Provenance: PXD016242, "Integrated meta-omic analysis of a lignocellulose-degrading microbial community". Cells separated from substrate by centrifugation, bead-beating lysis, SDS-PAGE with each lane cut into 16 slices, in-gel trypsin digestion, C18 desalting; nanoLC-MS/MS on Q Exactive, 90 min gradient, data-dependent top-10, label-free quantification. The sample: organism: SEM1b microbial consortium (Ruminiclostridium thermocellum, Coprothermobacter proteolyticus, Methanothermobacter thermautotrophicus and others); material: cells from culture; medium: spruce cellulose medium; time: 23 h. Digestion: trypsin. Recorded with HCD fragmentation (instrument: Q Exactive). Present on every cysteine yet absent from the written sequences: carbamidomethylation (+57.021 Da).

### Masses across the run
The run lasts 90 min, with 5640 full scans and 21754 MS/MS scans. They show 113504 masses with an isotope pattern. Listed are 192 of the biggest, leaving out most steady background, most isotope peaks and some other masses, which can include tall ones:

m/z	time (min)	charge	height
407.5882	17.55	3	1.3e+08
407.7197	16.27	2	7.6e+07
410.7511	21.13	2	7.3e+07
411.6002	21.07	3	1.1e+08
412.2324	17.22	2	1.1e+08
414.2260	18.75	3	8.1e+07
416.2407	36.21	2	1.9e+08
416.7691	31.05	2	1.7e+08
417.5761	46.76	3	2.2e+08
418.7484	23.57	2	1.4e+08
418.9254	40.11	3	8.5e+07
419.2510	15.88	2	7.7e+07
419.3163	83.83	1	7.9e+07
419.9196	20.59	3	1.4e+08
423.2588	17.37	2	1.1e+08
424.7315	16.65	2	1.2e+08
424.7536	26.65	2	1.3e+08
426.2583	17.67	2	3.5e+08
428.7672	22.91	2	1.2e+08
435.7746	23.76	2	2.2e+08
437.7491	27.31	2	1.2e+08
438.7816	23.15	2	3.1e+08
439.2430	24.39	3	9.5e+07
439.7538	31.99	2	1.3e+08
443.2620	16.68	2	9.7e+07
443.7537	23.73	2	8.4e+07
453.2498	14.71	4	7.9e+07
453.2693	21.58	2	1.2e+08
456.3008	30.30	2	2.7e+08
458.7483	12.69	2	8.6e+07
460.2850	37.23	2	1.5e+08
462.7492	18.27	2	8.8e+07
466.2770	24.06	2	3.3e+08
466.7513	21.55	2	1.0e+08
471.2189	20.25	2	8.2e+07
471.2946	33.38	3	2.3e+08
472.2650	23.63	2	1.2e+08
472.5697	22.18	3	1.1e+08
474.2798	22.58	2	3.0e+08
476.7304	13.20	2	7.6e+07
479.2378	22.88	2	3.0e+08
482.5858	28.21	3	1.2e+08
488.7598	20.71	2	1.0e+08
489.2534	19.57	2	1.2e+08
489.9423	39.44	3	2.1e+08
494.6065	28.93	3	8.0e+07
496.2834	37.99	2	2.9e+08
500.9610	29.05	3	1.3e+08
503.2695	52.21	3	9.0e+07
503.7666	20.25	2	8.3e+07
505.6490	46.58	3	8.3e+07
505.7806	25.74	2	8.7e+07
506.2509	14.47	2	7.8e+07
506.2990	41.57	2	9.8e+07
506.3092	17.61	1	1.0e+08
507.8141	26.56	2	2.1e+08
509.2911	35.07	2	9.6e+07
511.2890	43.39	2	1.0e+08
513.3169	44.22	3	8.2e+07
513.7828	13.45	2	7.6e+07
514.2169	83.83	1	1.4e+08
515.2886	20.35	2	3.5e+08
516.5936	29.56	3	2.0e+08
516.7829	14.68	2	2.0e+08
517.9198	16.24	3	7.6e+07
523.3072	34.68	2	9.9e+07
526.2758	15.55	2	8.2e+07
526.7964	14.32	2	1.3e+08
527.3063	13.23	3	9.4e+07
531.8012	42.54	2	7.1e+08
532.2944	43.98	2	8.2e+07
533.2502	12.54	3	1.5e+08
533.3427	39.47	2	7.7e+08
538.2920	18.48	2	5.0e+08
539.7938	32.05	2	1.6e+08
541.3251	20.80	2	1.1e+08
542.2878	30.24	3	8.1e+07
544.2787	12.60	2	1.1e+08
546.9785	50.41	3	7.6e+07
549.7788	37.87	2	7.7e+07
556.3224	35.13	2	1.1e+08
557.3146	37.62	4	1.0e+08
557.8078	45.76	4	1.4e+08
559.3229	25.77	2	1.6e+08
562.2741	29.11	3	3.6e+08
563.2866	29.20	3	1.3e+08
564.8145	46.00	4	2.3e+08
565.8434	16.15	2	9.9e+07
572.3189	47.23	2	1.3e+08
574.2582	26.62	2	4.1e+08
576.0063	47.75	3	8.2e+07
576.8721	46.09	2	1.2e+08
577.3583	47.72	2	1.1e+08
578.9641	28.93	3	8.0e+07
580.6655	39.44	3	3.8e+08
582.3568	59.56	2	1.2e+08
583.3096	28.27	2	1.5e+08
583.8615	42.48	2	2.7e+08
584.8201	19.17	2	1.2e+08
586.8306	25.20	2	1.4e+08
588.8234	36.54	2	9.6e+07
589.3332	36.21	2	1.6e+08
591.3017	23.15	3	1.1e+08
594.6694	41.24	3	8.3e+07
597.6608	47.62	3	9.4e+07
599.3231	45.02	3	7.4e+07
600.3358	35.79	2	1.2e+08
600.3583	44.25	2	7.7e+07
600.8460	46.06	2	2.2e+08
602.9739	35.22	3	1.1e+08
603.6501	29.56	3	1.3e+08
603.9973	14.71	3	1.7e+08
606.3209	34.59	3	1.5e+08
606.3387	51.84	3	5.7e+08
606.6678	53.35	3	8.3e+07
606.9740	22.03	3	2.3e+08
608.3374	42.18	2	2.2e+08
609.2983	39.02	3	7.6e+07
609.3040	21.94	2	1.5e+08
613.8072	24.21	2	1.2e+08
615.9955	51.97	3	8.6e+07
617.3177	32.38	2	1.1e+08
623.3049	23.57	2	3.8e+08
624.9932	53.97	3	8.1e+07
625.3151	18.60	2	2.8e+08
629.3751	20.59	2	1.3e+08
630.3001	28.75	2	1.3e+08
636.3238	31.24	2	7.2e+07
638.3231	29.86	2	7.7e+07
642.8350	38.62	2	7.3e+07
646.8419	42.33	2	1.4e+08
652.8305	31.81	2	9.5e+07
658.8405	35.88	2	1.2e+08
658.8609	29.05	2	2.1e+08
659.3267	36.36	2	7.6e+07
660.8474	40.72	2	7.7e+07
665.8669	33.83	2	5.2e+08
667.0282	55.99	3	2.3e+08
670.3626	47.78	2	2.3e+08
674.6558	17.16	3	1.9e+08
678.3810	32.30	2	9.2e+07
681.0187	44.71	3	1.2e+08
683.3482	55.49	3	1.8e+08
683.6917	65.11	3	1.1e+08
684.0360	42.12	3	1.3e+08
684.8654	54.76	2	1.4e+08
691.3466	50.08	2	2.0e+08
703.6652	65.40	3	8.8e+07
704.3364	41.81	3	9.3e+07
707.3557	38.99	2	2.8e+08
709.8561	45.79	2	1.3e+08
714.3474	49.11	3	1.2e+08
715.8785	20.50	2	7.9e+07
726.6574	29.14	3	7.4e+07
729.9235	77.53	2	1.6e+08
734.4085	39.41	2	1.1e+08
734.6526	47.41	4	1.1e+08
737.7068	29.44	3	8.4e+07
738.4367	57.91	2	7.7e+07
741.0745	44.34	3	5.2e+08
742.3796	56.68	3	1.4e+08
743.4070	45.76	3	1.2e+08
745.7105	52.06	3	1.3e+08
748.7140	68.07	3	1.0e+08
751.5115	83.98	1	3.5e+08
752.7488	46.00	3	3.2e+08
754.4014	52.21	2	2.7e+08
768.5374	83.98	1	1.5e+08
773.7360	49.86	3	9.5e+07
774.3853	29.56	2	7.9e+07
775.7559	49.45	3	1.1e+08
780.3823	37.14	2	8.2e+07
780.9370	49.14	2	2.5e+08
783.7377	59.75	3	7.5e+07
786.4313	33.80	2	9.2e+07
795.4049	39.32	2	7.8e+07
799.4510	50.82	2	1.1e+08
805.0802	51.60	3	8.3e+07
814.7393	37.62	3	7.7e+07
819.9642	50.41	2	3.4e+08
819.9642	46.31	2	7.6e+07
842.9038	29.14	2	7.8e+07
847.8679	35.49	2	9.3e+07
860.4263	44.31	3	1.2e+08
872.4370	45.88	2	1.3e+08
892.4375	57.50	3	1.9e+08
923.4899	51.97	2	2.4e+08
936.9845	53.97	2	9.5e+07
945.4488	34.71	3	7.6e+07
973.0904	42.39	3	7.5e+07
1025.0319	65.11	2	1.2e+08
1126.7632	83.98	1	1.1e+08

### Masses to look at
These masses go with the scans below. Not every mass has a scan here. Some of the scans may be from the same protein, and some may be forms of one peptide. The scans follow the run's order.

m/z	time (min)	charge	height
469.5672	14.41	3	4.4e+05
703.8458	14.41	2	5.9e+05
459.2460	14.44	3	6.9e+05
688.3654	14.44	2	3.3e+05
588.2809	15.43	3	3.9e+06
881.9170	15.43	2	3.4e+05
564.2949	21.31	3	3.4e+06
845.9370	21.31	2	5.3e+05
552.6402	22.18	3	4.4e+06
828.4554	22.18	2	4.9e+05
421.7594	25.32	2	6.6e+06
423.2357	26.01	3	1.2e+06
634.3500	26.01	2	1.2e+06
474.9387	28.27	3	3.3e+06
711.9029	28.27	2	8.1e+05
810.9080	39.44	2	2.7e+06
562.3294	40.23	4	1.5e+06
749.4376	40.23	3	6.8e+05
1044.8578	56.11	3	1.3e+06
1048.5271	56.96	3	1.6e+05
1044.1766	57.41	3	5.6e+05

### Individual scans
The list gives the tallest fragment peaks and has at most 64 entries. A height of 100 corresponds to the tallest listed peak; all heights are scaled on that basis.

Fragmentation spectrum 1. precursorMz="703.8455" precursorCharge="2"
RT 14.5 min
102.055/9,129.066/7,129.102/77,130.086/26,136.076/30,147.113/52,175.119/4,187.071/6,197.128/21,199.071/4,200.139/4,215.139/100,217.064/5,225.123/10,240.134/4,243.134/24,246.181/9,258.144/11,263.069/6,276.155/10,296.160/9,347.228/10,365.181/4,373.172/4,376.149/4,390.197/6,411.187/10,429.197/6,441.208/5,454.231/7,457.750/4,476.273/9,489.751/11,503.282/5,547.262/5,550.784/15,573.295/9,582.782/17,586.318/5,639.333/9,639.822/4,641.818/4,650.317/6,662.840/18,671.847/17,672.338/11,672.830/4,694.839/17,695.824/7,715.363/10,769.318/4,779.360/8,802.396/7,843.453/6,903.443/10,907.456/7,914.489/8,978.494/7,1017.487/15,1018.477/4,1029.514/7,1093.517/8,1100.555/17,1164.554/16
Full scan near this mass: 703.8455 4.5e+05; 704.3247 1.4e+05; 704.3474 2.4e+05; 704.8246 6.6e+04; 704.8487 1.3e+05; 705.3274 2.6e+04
Candidate: EIADAKEM(ox)LNEK (0.99)
Peak assignments:
215.139	a2
129.102	y1-H2O
147.113	y1
130.086	y1-NH3
243.134	b2
582.782	y10++
694.839	precursor-H2O++
671.847	precursor-CH4SO++
1100.555	y10-CH4SO
1164.554	y10
1017.487	b9
550.784	y10-CH4SO++
258.144	y2-H2O
489.751	y8++
715.363	y6-CH4SO
225.123	b2-H2O
411.187	b4-H2O
276.155	y2
102.055	a1
296.160	b3-H2O
1093.517	y9
779.360	y6
914.489	y8-CH4SO
907.456	y7
1029.514	y9-CH4SO
978.494	y8
454.231	y7++
187.071	int(AD)
429.197	b4
650.317	y5
390.197	y3
843.453	y7-CH4SO
547.262	y9++
503.282	y4
586.318	y5-CH4SO
457.750	y8-CH4SO++
200.139	int(AK)
373.172	y3-NH3

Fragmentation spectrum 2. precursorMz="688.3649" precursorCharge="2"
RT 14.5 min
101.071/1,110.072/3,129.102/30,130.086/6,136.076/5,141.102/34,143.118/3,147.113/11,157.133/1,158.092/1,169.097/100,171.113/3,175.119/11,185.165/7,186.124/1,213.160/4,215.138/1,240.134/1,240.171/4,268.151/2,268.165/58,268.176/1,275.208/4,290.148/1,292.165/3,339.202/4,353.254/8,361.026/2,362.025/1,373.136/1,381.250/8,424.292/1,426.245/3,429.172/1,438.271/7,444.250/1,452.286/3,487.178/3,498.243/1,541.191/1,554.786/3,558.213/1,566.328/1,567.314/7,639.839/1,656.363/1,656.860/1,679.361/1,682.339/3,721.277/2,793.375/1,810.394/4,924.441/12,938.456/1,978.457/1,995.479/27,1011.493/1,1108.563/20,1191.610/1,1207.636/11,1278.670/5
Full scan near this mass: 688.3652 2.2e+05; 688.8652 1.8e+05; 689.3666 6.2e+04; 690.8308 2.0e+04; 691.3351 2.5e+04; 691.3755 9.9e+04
Candidate: PAVIANQDEYKK (0.99)
Peak assignments:
169.097	b2
268.165	b3
141.102	a2
129.102	y1-H2O
995.479	y8
1108.563	y9
924.441	y7
1207.636	y10
147.113	y1
353.254	a4
381.250	b4
185.165	int(VI-CO)
567.314	y4
438.271	y3
130.086	y1-NH3
1278.670	y11
136.076	imm(Y)
275.208	y2
240.171	a3
810.394	y6
213.160	int(VI)
682.339	y5
292.165	int(YK)
554.786	y9++
452.286	b5
487.178	int(NQDE)
143.118	int(AV-CO)
171.113	int(AV)
639.839	y11++
424.292	a5
978.457	y8-NH3
498.243	y8++
373.136	int(QDE)
429.172	int(ANQD)
566.328	b6
101.071	imm(Q)
793.375	y6-NH3
679.361	precursor-H2O++
938.456	b9

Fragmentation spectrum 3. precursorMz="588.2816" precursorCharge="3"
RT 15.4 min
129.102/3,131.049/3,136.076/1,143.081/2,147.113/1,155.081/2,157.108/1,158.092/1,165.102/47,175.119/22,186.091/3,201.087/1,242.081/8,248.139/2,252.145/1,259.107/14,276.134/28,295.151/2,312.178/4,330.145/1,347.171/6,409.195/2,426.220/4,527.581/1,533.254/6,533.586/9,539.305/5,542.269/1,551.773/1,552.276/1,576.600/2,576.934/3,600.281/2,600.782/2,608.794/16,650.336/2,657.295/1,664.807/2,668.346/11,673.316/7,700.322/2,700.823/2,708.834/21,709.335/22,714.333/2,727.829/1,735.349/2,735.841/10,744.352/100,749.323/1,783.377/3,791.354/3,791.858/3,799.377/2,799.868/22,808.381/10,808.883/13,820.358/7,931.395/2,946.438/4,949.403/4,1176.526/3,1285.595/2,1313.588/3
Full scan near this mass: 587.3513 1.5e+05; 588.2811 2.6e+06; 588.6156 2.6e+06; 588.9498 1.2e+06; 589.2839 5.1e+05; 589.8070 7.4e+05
Candidate: FQAAENRYDEINHR (0.99)
Peak assignments:
744.352	y12++
276.134	b2
709.335	y11++ isotope
799.868	y13-NH3++
175.119	y1
708.834	y11++
608.794	y9++
259.107	b2-NH3
808.883	y13++ isotope
668.346	y5
735.841	y12-NH3++
808.381	y13++
673.316	y10++
347.171	b3
539.305	y4
426.220	y3
312.178	y2
946.438	y7
783.377	y6
735.349	y12-H2O++
248.139	a2
600.782	y9-NH3++ isotope
600.281	y9-NH3++
700.823	y11-NH3++ isotope
143.081	int(AA)
295.151	y2-NH3
700.322	y11-NH3++
799.377	b7-H2O
664.807	y10-NH3++
650.336	y5-H2O
552.276	y8++ isotope
136.076	imm(Y)
201.087	int(AE)
157.108	y1-H2O
158.092	y1-NH3
330.145	b3-NH3
551.773	y8++

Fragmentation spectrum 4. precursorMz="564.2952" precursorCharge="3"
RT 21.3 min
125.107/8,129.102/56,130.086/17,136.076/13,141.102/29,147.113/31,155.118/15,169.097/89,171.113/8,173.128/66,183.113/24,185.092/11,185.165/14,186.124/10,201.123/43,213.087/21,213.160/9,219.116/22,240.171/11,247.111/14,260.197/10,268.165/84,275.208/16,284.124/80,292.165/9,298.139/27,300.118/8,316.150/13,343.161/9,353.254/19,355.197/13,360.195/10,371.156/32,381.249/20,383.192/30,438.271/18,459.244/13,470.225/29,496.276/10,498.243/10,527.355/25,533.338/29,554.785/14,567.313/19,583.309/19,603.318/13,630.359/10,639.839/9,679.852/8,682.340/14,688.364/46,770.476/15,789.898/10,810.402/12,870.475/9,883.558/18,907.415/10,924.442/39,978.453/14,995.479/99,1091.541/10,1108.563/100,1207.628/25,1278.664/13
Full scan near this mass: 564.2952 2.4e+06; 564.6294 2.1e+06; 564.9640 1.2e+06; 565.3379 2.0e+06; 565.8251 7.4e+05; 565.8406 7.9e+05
Against scan 2, the neutral mass is about 315.15 Da heavier. Recurring here: scan 2's y7, y8, y8++, y9, y9++, y10, y11 and y11++. Moved by the same mass: that scan's b3 to 583.309 (b6 here).
Candidate: LSDPAVIANQDEYKK (0.99)
Peak assignments:
1108.563	y9
995.479	y8
169.097	int(PA)
268.165	int(PAV)
284.124	int(DPA)
173.128	a2
129.102	y1-H2O
688.364	y12++
201.123	b2
924.442	y7
371.156	int(SDPA)
147.113	y1
383.192	int(DPAV)
141.102	int(PA-CO)
298.139	b3-H2O
1207.628	y10
183.113	b2-H2O
213.087	int(DP)
381.249	int(PAVI)
583.309	b6
567.313	y4
438.271	y3
130.086	y1-NH3
275.208	y2
554.785	y9++
185.165	int(VI-CO)
682.340	y5
978.453	y8-NH3
136.076	imm(Y)
1278.664	y11
459.244	y12+++
316.150	b3
810.402	y6
185.092	int(DP-CO)
498.243	y8++
1091.541	y9-NH3
907.415	y7-NH3
292.165	int(YK)
213.160	int(VI)
639.839	y11++
171.113	int(AV)
300.118	int(SDP)
679.852	y12-NH3++

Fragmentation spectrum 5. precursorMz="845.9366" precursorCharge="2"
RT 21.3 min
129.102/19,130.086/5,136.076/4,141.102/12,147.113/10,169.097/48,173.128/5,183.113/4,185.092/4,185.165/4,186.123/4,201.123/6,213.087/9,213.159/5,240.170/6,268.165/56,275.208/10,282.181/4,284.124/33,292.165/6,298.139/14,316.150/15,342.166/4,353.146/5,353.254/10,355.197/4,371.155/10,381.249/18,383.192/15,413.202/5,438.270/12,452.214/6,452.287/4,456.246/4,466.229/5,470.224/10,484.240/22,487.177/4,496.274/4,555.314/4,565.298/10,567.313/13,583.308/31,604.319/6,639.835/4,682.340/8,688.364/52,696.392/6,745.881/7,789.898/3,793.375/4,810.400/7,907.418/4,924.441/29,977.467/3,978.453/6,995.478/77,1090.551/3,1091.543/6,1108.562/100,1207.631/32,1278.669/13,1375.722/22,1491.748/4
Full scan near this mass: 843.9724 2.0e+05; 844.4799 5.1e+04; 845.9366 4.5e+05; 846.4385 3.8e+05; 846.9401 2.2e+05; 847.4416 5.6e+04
Same neutral mass as scan 4, at another charge and at about the same time. The peaks in common include that scan's y6, y7, y8, y9, y10, y11, y11++ and y12++.
Candidate: LSDPAVIANQDEYKK (0.99)
Peak assignments:
1108.562	y9
995.478	y8
268.165	int(PAV)
688.364	y12++
169.097	int(PA)
284.124	int(DPA)
1207.631	y10
583.308	b6
924.441	y7
484.240	b5
1375.722	y12
129.102	y1-H2O
381.249	int(PAVI)
316.150	b3
383.192	int(DPAV)
298.139	b3-H2O
567.313	y4
1278.669	y11
438.270	y3
141.102	int(PA-CO)
565.298	b6-H2O
371.155	int(SDPA)
275.208	y2
147.113	y1
213.087	int(DP)
682.340	y5
810.400	y6
745.881	y13++
604.319	y10++
201.123	b2
1091.543	y9-NH3
978.453	y8-NH3
292.165	int(YK)
696.392	b7
466.229	b5-H2O
413.202	b4
213.159	int(VI)
173.128	a2
130.086	y1-NH3
183.113	b2-H2O
136.076	imm(Y)
639.835	y11++
456.246	a5
907.418	y7-NH3
185.165	int(VI-CO)
185.092	int(DP-CO)
487.177	int(NQDE)
452.287	int(PAVIA)
555.314	a6
793.375	y6-NH3
977.467	y8-H2O
1090.551	y9-H2O

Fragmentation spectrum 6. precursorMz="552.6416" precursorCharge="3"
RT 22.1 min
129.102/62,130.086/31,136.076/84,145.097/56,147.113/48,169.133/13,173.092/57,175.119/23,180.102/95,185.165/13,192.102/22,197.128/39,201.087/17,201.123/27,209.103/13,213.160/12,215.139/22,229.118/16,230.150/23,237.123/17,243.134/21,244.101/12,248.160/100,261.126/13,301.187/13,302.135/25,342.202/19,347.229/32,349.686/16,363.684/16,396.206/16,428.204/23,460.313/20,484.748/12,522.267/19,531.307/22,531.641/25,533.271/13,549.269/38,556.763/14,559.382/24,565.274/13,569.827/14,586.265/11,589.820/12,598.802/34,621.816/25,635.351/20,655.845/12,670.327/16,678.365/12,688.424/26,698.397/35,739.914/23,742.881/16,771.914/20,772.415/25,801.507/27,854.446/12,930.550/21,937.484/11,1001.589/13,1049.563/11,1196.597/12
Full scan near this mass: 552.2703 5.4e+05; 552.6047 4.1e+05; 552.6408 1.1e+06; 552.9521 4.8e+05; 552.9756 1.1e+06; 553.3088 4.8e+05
Candidate: LM(ox)KEHAELEVLVTK (0.99)
Peak assignments:
248.160	y2
129.102	y1-H2O
147.113	y1
197.128	b2-CH4SO
549.269	b9++
698.397	y12++
598.802	b10++
347.229	y3
130.086	y1-NH3
801.507	y7
688.424	y6
531.641	precursor-CH4SO+++ isotope
772.415	y13++ isotope
559.382	y5
428.204	b7++
230.150	y2-H2O
739.914	y13-CH4SO++
531.307	precursor-CH4SO+++
930.550	y8
460.313	y4
771.914	y13++
342.202	int(LEV)
363.684	b6++
569.827	y10++
261.126	b2
1001.589	y9
484.748	b8++
1196.597	b10
Another precursor seems to contribute: TAEIIQM(ox)ALHDKDR, 3+, precursor 552.95. Ions: b2 173.092, y1 175.119, b3 302.135, y4 533.271, y5 670.327, y7 854.446

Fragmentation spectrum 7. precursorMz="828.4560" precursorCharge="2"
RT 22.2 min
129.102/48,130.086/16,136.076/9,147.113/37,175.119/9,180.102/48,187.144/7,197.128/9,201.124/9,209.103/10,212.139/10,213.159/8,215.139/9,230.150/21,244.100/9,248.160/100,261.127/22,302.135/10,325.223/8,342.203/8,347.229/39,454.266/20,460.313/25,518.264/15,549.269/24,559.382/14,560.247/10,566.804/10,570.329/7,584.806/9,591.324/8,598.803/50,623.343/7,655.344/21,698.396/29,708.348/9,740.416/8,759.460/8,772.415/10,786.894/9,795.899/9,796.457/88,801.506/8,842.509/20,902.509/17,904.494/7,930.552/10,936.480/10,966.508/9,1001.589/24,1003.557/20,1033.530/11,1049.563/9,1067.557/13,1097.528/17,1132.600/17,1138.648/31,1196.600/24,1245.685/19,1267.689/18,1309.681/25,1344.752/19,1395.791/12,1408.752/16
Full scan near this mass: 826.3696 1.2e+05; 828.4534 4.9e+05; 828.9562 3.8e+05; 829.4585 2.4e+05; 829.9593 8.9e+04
The same neutral mass as scan 6, at another charge and at about the same time. Recurring here: scan 6's y2, y3, y4, y5, y7, y8, y9 and y12++.
Candidate: LM(ox)KEHAELEVLVTK (0.99)
Peak assignments:
248.160	y2
796.457	precursor-CH4SO++
598.803	b10++
129.102	y1-H2O
347.229	y3
147.113	y1
1138.648	y10
698.396	y12++
1309.681	b11
460.313	y4
1196.600	b10
549.269	b9++
1001.589	y9
261.127	b2
655.344	b11++
230.150	y2-H2O
454.266	b4-CH4SO
1344.752	b12-CH4SO
1245.685	b11-CH4SO
1267.689	y11
1097.528	b9
1132.600	b10-CH4SO
1408.752	b12
130.086	y1-NH3
518.264	b4
559.382	y5
1395.791	y12
1033.530	b9-CH4SO
930.552	y8
209.103	int(HA)
197.128	b2-CH4SO
708.348	b6-H2O
201.124	int(VT)
801.506	y7
342.203	int(LEV)
213.159	int(VL)
591.324	b5-CH4SO
325.223	b3-CH4SO
904.494	b8-CH4SO

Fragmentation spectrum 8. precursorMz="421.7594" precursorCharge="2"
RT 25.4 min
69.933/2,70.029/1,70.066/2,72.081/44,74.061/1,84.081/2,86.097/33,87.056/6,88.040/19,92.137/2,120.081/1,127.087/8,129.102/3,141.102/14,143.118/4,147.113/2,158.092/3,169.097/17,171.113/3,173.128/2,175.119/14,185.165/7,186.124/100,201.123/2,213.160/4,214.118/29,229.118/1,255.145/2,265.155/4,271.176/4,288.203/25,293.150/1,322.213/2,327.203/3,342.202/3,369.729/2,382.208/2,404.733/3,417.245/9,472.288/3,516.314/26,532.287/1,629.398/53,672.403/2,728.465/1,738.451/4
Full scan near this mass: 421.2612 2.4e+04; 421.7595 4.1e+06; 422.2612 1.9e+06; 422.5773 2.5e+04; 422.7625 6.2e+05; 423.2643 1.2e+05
Candidate: NVIVEIR (0.99)
Peak assignments:
186.124	a2
629.398	y5
72.081	imm(V)
86.097	imm(L/I)
214.118	b2
516.314	y4
288.203	y2
175.119	y1
417.245	y3
185.165	int(VI-CO)
87.056	a1
213.160	int(VI)
271.176	y2-NH3
158.092	y1-NH3
342.202	int(IVE)
327.203	b3
201.123	int(VE-CO)
229.118	int(VE)
728.465	y6

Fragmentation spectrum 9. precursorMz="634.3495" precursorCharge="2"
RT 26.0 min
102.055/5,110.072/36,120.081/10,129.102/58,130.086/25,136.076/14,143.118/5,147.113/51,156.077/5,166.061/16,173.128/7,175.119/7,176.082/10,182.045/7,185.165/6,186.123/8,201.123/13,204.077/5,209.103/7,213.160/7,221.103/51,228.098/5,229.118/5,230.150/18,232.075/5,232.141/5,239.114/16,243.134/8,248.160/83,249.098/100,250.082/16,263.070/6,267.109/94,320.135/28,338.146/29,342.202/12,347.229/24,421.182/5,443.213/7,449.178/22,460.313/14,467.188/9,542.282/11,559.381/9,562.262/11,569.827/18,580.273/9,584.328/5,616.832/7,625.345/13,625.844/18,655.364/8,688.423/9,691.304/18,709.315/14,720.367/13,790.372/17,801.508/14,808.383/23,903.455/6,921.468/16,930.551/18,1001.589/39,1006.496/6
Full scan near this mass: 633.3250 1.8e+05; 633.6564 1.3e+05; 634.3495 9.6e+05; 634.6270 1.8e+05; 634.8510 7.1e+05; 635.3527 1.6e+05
Compared with scan 7, the neutral mass is about 388.21 Da lighter. Shared peaks include scan 7's y1, y2, y3, y4, y5, y7, y8 and y9. Shifted by that mass: that scan's b9 to 709.315 (b6 here), b10 to 808.383 (b7 here), b11 to 921.468 (b8 here).
Candidate: EHAELEVLVTK (0.99)
Peak assignments:
249.098	b2-H2O
267.109	b2
248.160	y2
129.102	y1-H2O
147.113	y1
1001.589	y9
110.072	imm(H)
338.146	b3
320.135	b3-H2O
130.086	y1-NH3
347.229	y3
808.383	b7
449.178	b4-H2O
569.827	y10++
230.150	y2-H2O
691.304	b6-H2O
930.551	y8
625.844	precursor-H2O++ isotope
790.372	b7-H2O
921.468	b8
239.114	a2
460.313	y4
801.508	y7
709.315	b6
625.345	precursor-H2O++
201.123	int(VT)
342.202	int(LEV)
562.262	b5-H2O
467.188	b4
559.381	y5
688.423	y6
580.273	b5
243.134	int(EL)
173.128	int(VT-CO)
443.213	int(AELE)
209.103	int(HA)
213.160	int(VL)
903.455	b8-H2O
185.165	int(VL-CO)
102.055	a1
229.118	int(EV)

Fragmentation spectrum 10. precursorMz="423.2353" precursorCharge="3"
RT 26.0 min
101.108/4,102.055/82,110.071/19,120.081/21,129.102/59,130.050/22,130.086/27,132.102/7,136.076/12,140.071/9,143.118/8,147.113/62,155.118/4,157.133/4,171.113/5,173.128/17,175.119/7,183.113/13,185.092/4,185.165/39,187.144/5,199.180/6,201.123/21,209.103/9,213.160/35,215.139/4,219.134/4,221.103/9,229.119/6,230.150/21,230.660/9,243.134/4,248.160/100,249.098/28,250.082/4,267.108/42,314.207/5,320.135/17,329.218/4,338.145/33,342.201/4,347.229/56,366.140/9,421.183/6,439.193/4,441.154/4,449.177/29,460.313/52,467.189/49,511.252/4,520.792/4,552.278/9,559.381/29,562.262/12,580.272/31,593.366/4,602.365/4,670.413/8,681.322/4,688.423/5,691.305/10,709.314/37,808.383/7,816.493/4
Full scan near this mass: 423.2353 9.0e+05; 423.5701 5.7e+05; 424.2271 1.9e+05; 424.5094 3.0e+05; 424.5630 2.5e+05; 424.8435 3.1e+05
Same neutral mass as scan 9, in a different charge state and at about the same time. Recurring here: scan 9's b6, b7, y1, y2, y3, y4, y5 and y6.
Candidate: EHAELEVLVTK (0.99)
Peak assignments:
248.160	y2
102.055	a1
147.113	y1
129.102	y1-H2O
347.229	y3
460.313	y4
467.189	b4
267.108	b2
185.165	int(VL-CO)
709.314	b6
213.160	int(VL)
338.145	b3
580.272	b5
559.381	y5
449.177	b4-H2O
249.098	b2-H2O
130.086	y1-NH3
230.150	y2-H2O
201.123	int(VT)
110.071	imm(H)
320.135	b3-H2O
173.128	int(VT-CO)
183.113	int(VT-H2O)
562.262	b5-H2O
691.305	b6-H2O
209.103	int(HA)
230.660	y4++
552.278	a5
670.413	y6-H2O
808.383	b7
229.119	int(EV)
314.207	int(LVT)
688.423	y6
329.218	y3-H2O
243.134	int(EL)
215.139	int(EL-CO)
342.201	int(LEV)
681.322	a6
101.108	imm(K)
439.193	a4

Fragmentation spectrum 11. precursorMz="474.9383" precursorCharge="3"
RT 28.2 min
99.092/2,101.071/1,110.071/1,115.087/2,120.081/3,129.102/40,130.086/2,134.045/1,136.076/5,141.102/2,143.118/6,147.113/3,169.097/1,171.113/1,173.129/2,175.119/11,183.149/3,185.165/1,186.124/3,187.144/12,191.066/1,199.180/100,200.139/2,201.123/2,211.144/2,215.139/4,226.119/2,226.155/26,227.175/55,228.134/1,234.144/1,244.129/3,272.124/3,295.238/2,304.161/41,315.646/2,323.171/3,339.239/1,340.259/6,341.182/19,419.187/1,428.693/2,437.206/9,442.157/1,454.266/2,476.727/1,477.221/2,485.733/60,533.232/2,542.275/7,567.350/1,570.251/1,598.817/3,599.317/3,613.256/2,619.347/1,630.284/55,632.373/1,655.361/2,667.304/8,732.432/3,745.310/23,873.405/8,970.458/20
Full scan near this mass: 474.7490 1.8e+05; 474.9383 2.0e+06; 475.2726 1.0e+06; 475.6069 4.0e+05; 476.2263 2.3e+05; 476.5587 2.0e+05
Candidate: ILLLPKDPNDER (0.99)
Peak assignments:
199.180	a2
485.733	y8++
630.284	y5
227.175	b2
304.161	y2
226.155	int(PK)
745.310	y6
970.458	y8
341.182	int(PKD)
175.119	y1
437.206	y7++
667.304	int(PKDPND)
873.405	y7
542.275	y9++
340.259	b3
599.317	y10++ isotope
598.817	y10++
244.129	int(KD)
183.149	int(LP-CO)
477.221	y8-NH3++
533.232	y4
613.256	y5-NH3
655.361	y11++
211.144	int(LP)
315.646	y5++
454.266	int(LPKD)
428.693	y7-NH3++
419.187	y3
476.727	y8-H2O++
442.157	int(DPND)
339.239	int(LPK)

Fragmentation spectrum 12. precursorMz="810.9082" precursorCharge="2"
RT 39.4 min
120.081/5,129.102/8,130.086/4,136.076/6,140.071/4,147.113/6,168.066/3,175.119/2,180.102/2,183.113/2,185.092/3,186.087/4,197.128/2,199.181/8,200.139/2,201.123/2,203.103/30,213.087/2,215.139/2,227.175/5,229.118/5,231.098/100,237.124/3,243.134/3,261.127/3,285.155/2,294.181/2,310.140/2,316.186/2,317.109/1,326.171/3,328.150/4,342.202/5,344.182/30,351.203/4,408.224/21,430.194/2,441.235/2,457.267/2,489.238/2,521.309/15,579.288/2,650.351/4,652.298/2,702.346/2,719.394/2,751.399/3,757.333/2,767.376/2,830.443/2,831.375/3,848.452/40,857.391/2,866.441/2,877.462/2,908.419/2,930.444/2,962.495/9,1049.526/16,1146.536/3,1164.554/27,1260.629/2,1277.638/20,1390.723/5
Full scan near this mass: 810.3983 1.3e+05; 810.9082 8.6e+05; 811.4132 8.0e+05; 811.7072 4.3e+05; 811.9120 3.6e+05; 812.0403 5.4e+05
Candidate: TEILDSNPTEIGGFK (0.99)
Peak assignments:
231.098	b2
848.452	y8
203.103	a2
344.182	b3
1164.554	y11
408.224	y4
1277.638	y12
1049.526	y10
521.309	y5
962.495	y9
199.181	int(IL-CO)
129.102	y1-H2O
147.113	y1
1390.723	y13
342.202	int(ILD)
227.175	int(IL)
120.081	imm(F)
229.118	int(LD)
650.351	y6
351.203	y3
130.086	y1-NH3
328.150	int(PTE)
751.399	y7
326.171	b3-H2O
243.134	int(EI)
1146.536	y11-H2O
457.267	b4
215.139	int(EI-CO)
441.235	int(PTEI)
294.181	y2
201.123	int(LD-CO)
316.186	a3
310.140	int(PTE-H2O)
213.087	b2-H2O
830.443	y8-H2O
430.194	int(LDSN)
317.109	int(DSN)

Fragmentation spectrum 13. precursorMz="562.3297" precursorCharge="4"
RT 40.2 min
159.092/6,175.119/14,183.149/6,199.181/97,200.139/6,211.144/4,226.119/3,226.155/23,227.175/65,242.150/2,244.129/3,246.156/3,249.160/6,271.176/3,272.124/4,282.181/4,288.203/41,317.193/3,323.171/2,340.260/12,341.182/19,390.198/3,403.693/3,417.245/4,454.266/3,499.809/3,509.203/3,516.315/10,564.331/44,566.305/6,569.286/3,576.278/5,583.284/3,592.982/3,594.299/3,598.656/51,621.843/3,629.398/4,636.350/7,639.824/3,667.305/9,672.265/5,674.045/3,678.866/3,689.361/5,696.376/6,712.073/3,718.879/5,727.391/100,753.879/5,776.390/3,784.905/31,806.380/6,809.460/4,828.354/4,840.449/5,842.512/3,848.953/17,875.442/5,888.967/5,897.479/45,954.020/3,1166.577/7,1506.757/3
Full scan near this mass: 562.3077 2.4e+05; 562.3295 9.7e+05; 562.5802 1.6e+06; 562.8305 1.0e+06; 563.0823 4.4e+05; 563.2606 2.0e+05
Compared with scan 11, the neutral mass is about 823.50 Da heavier. Shared peaks include that scan's b2, b3 and y1. Moved by the same mass, divided by the ion's charge: that scan's y5++ to 727.391 (y12++ here), y7++ to 848.953 (y14++ here), y8++ to 897.479 (y15++ here), y9++ to 954.020 (y16++ here).
Candidate: ILLLPKDPNDERNVIVEIR (0.99)
Peak assignments:
727.391	y12++
199.181	a2
227.175	b2
598.656	y15+++
897.479	y15++
564.331	y9++
288.203	y2
784.905	y13++
226.155	int(PK)
341.182	int(PKD)
848.953	y14++
175.119	y1
340.260	b3
516.315	y4
667.305	int(PKDPND)
636.350	y16+++
566.305	y14+++
183.149	int(LP-CO)
718.879	y12-NH3++
888.967	y15-NH3++
417.245	y3
629.398	y5
211.144	int(LP)
621.843	y10++
842.512	y7
499.809	y8++
674.045	y17+++
271.176	y2-NH3
954.020	y16++
776.390	y13-NH3++
678.866	y11++
454.266	int(LPKD)
244.129	int(KD)
Another precursor seems to contribute: GLRPANSIWLWGEGK, 3+, precursor 561.97. Ions: y4 390.198, y5 576.278, y6 689.361, b7 696.376, b8 809.460, y7 875.442

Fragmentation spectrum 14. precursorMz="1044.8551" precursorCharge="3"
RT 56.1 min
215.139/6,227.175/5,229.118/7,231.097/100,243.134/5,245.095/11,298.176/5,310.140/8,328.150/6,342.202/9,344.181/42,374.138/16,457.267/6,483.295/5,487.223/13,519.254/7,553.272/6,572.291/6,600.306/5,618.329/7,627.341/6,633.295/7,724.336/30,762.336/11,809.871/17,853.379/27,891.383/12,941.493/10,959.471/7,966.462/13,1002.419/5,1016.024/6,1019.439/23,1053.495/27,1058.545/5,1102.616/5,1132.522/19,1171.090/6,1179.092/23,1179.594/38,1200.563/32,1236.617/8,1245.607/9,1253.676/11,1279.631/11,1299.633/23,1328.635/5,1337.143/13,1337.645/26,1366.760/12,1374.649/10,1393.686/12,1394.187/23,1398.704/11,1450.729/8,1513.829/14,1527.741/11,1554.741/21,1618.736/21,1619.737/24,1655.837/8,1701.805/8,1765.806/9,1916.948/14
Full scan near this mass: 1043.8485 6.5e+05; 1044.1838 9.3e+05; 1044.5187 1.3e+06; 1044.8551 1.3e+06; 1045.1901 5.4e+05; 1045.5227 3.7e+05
Candidate: TEILDSNPTEIGGFKEVVFSIEGNGAYSR as its M+3 isotope (0.95)
Peak assignments:
231.097	b2
344.181	b3
1179.594	y22++ isotope
1200.563	y11
724.336	y7
853.379	y8
1053.495	y10
1337.645	y25++ isotope
1394.187	y26++ isotope
1299.633	y12
1179.092	y22++
1916.948	y18
966.462	y9
1337.143	y25++
1393.686	y26++
1279.631	y24++
1527.741	y14
1398.704	y13
342.202	int(ILD)
310.140	int(PTE-H2O)
1655.837	y15
229.118	int(LD)
215.139	int(EI-CO)
328.150	int(PTE)
572.291	b5
553.272	y5
457.267	b4
1328.635	y25-NH3++
227.175	int(IL)
243.134	int(EI)

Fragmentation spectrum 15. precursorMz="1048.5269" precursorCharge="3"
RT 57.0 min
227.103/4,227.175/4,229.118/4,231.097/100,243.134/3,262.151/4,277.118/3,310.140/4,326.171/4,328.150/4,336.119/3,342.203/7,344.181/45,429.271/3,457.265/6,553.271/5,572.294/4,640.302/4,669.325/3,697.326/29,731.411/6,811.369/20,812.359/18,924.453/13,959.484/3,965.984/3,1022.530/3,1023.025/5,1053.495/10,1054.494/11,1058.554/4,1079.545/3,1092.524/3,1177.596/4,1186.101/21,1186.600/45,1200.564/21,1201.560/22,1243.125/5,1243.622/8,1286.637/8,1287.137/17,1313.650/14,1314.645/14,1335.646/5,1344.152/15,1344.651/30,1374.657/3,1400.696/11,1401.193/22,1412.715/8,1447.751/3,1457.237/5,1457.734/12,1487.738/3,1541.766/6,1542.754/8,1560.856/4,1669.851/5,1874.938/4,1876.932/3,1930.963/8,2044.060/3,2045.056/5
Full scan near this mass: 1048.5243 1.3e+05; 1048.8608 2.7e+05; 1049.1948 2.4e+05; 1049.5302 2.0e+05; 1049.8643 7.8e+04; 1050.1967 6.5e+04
Candidate: not identified

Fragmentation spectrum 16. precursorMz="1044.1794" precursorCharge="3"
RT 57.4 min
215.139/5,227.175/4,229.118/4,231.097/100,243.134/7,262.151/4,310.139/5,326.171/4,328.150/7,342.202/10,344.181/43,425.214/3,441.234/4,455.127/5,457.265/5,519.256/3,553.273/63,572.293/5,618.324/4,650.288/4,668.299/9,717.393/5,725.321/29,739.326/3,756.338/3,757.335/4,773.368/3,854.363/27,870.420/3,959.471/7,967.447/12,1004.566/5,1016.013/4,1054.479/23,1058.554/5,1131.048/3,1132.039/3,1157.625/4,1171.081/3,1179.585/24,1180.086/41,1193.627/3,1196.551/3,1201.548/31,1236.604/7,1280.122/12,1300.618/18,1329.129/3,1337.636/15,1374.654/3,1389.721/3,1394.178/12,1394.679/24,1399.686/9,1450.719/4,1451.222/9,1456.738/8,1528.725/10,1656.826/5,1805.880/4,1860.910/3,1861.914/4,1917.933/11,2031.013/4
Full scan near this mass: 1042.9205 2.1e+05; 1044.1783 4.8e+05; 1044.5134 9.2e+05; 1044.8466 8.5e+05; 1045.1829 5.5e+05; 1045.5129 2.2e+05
Against scan 12, this peptide measures about 1509.71 Da heavier. Recurring here: scan 12's b2, b3 and b4. Shifted by that mass: that scan's y1 to 1656.826 (y15 here), y3 to 1860.910 (y17 here), y4 to 1917.933 (y18 here), y5 to 2031.013 (y19 here).
Candidate: TEILDSNPTEIGGFKEVVFSIEGN(deam)GAYSR (0.99)
Peak assignments:
231.097	b2
553.273	y5
344.181	b3
1180.086	y22++ isotope
1201.548	y11
725.321	y7
854.363	y8
1179.585	y22++
1394.679	y26++ isotope
1054.479	y10
1300.618	y12
1337.636	y25++
967.447	y9
1280.122	y24++
1394.178	y26++
1917.933	y18
1528.725	y14
342.202	int(ILD)
1451.222	y27++ isotope
1399.686	y13
668.299	y6
1236.604	y23++
243.134	int(EI)
959.471	y18++
328.150	int(PTE)
1656.826	y15
215.139	int(EI-CO)
457.265	b4
572.293	b5
310.139	int(PTE-H2O)
227.175	int(IL)
1450.719	y27++
262.151	y2
229.118	int(LD)
650.288	y6-H2O
1016.013	y19++
441.234	int(PTEI)
326.171	b3-H2O
2031.013	y19
1861.914	y17 isotope
870.420	b8
1171.081	y22-NH3++
773.368	b7
425.214	y3
1329.129	y25-NH3++
1860.910	y17
756.338	b7-NH3
1131.048	y21++

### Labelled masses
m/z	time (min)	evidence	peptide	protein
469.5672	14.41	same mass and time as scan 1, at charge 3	EIADAKEM(ox)LNEK	prfA
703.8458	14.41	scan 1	EIADAKEM(ox)LNEK	prfA
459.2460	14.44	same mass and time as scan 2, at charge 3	PAVIANQDEYKK	prfA
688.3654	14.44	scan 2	PAVIANQDEYKK	prfA
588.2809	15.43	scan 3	FQAAENRYDEINHR	prfA
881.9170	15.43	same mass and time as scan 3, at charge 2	FQAAENRYDEINHR	prfA
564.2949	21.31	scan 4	LSDPAVIANQDEYKK	prfA
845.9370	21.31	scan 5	LSDPAVIANQDEYKK	prfA
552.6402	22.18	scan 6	LM(ox)KEHAELEVLVTK	prfA
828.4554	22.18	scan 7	LM(ox)KEHAELEVLVTK	prfA
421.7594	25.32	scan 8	NVIVEIR	prfA
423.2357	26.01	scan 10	EHAELEVLVTK	prfA
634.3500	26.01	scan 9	EHAELEVLVTK	prfA
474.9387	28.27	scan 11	ILLLPKDPNDER	prfA
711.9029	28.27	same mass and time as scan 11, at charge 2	ILLLPKDPNDER	prfA
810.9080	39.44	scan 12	TEILDSNPTEIGGFK	prfA
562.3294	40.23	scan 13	ILLLPKDPNDERNVIVEIR	prfA
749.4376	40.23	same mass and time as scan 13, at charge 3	ILLLPKDPNDERNVIVEIR	prfA
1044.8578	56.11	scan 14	TEILDSNPTEIGGFKEVVFSIEGNGAYSR as its M+3 isotope	prfA
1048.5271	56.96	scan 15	no label	-
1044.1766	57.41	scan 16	TEILDSNPTEIGGFKEVVFSIEGN(deam)GAYSR	prfA

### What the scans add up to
- Scans 1, 2, 3, 4, 5, 6, 7, 8, 9, 10, 11, 12, 13, 14 and 16: 11 peptides of Peptide chain release factor 1 (prfA, A3DIL4, Acetivibrio thermocellus). These scans cover residues 5-47, 57-68, 97-115 and 145-173 of its 360 residues.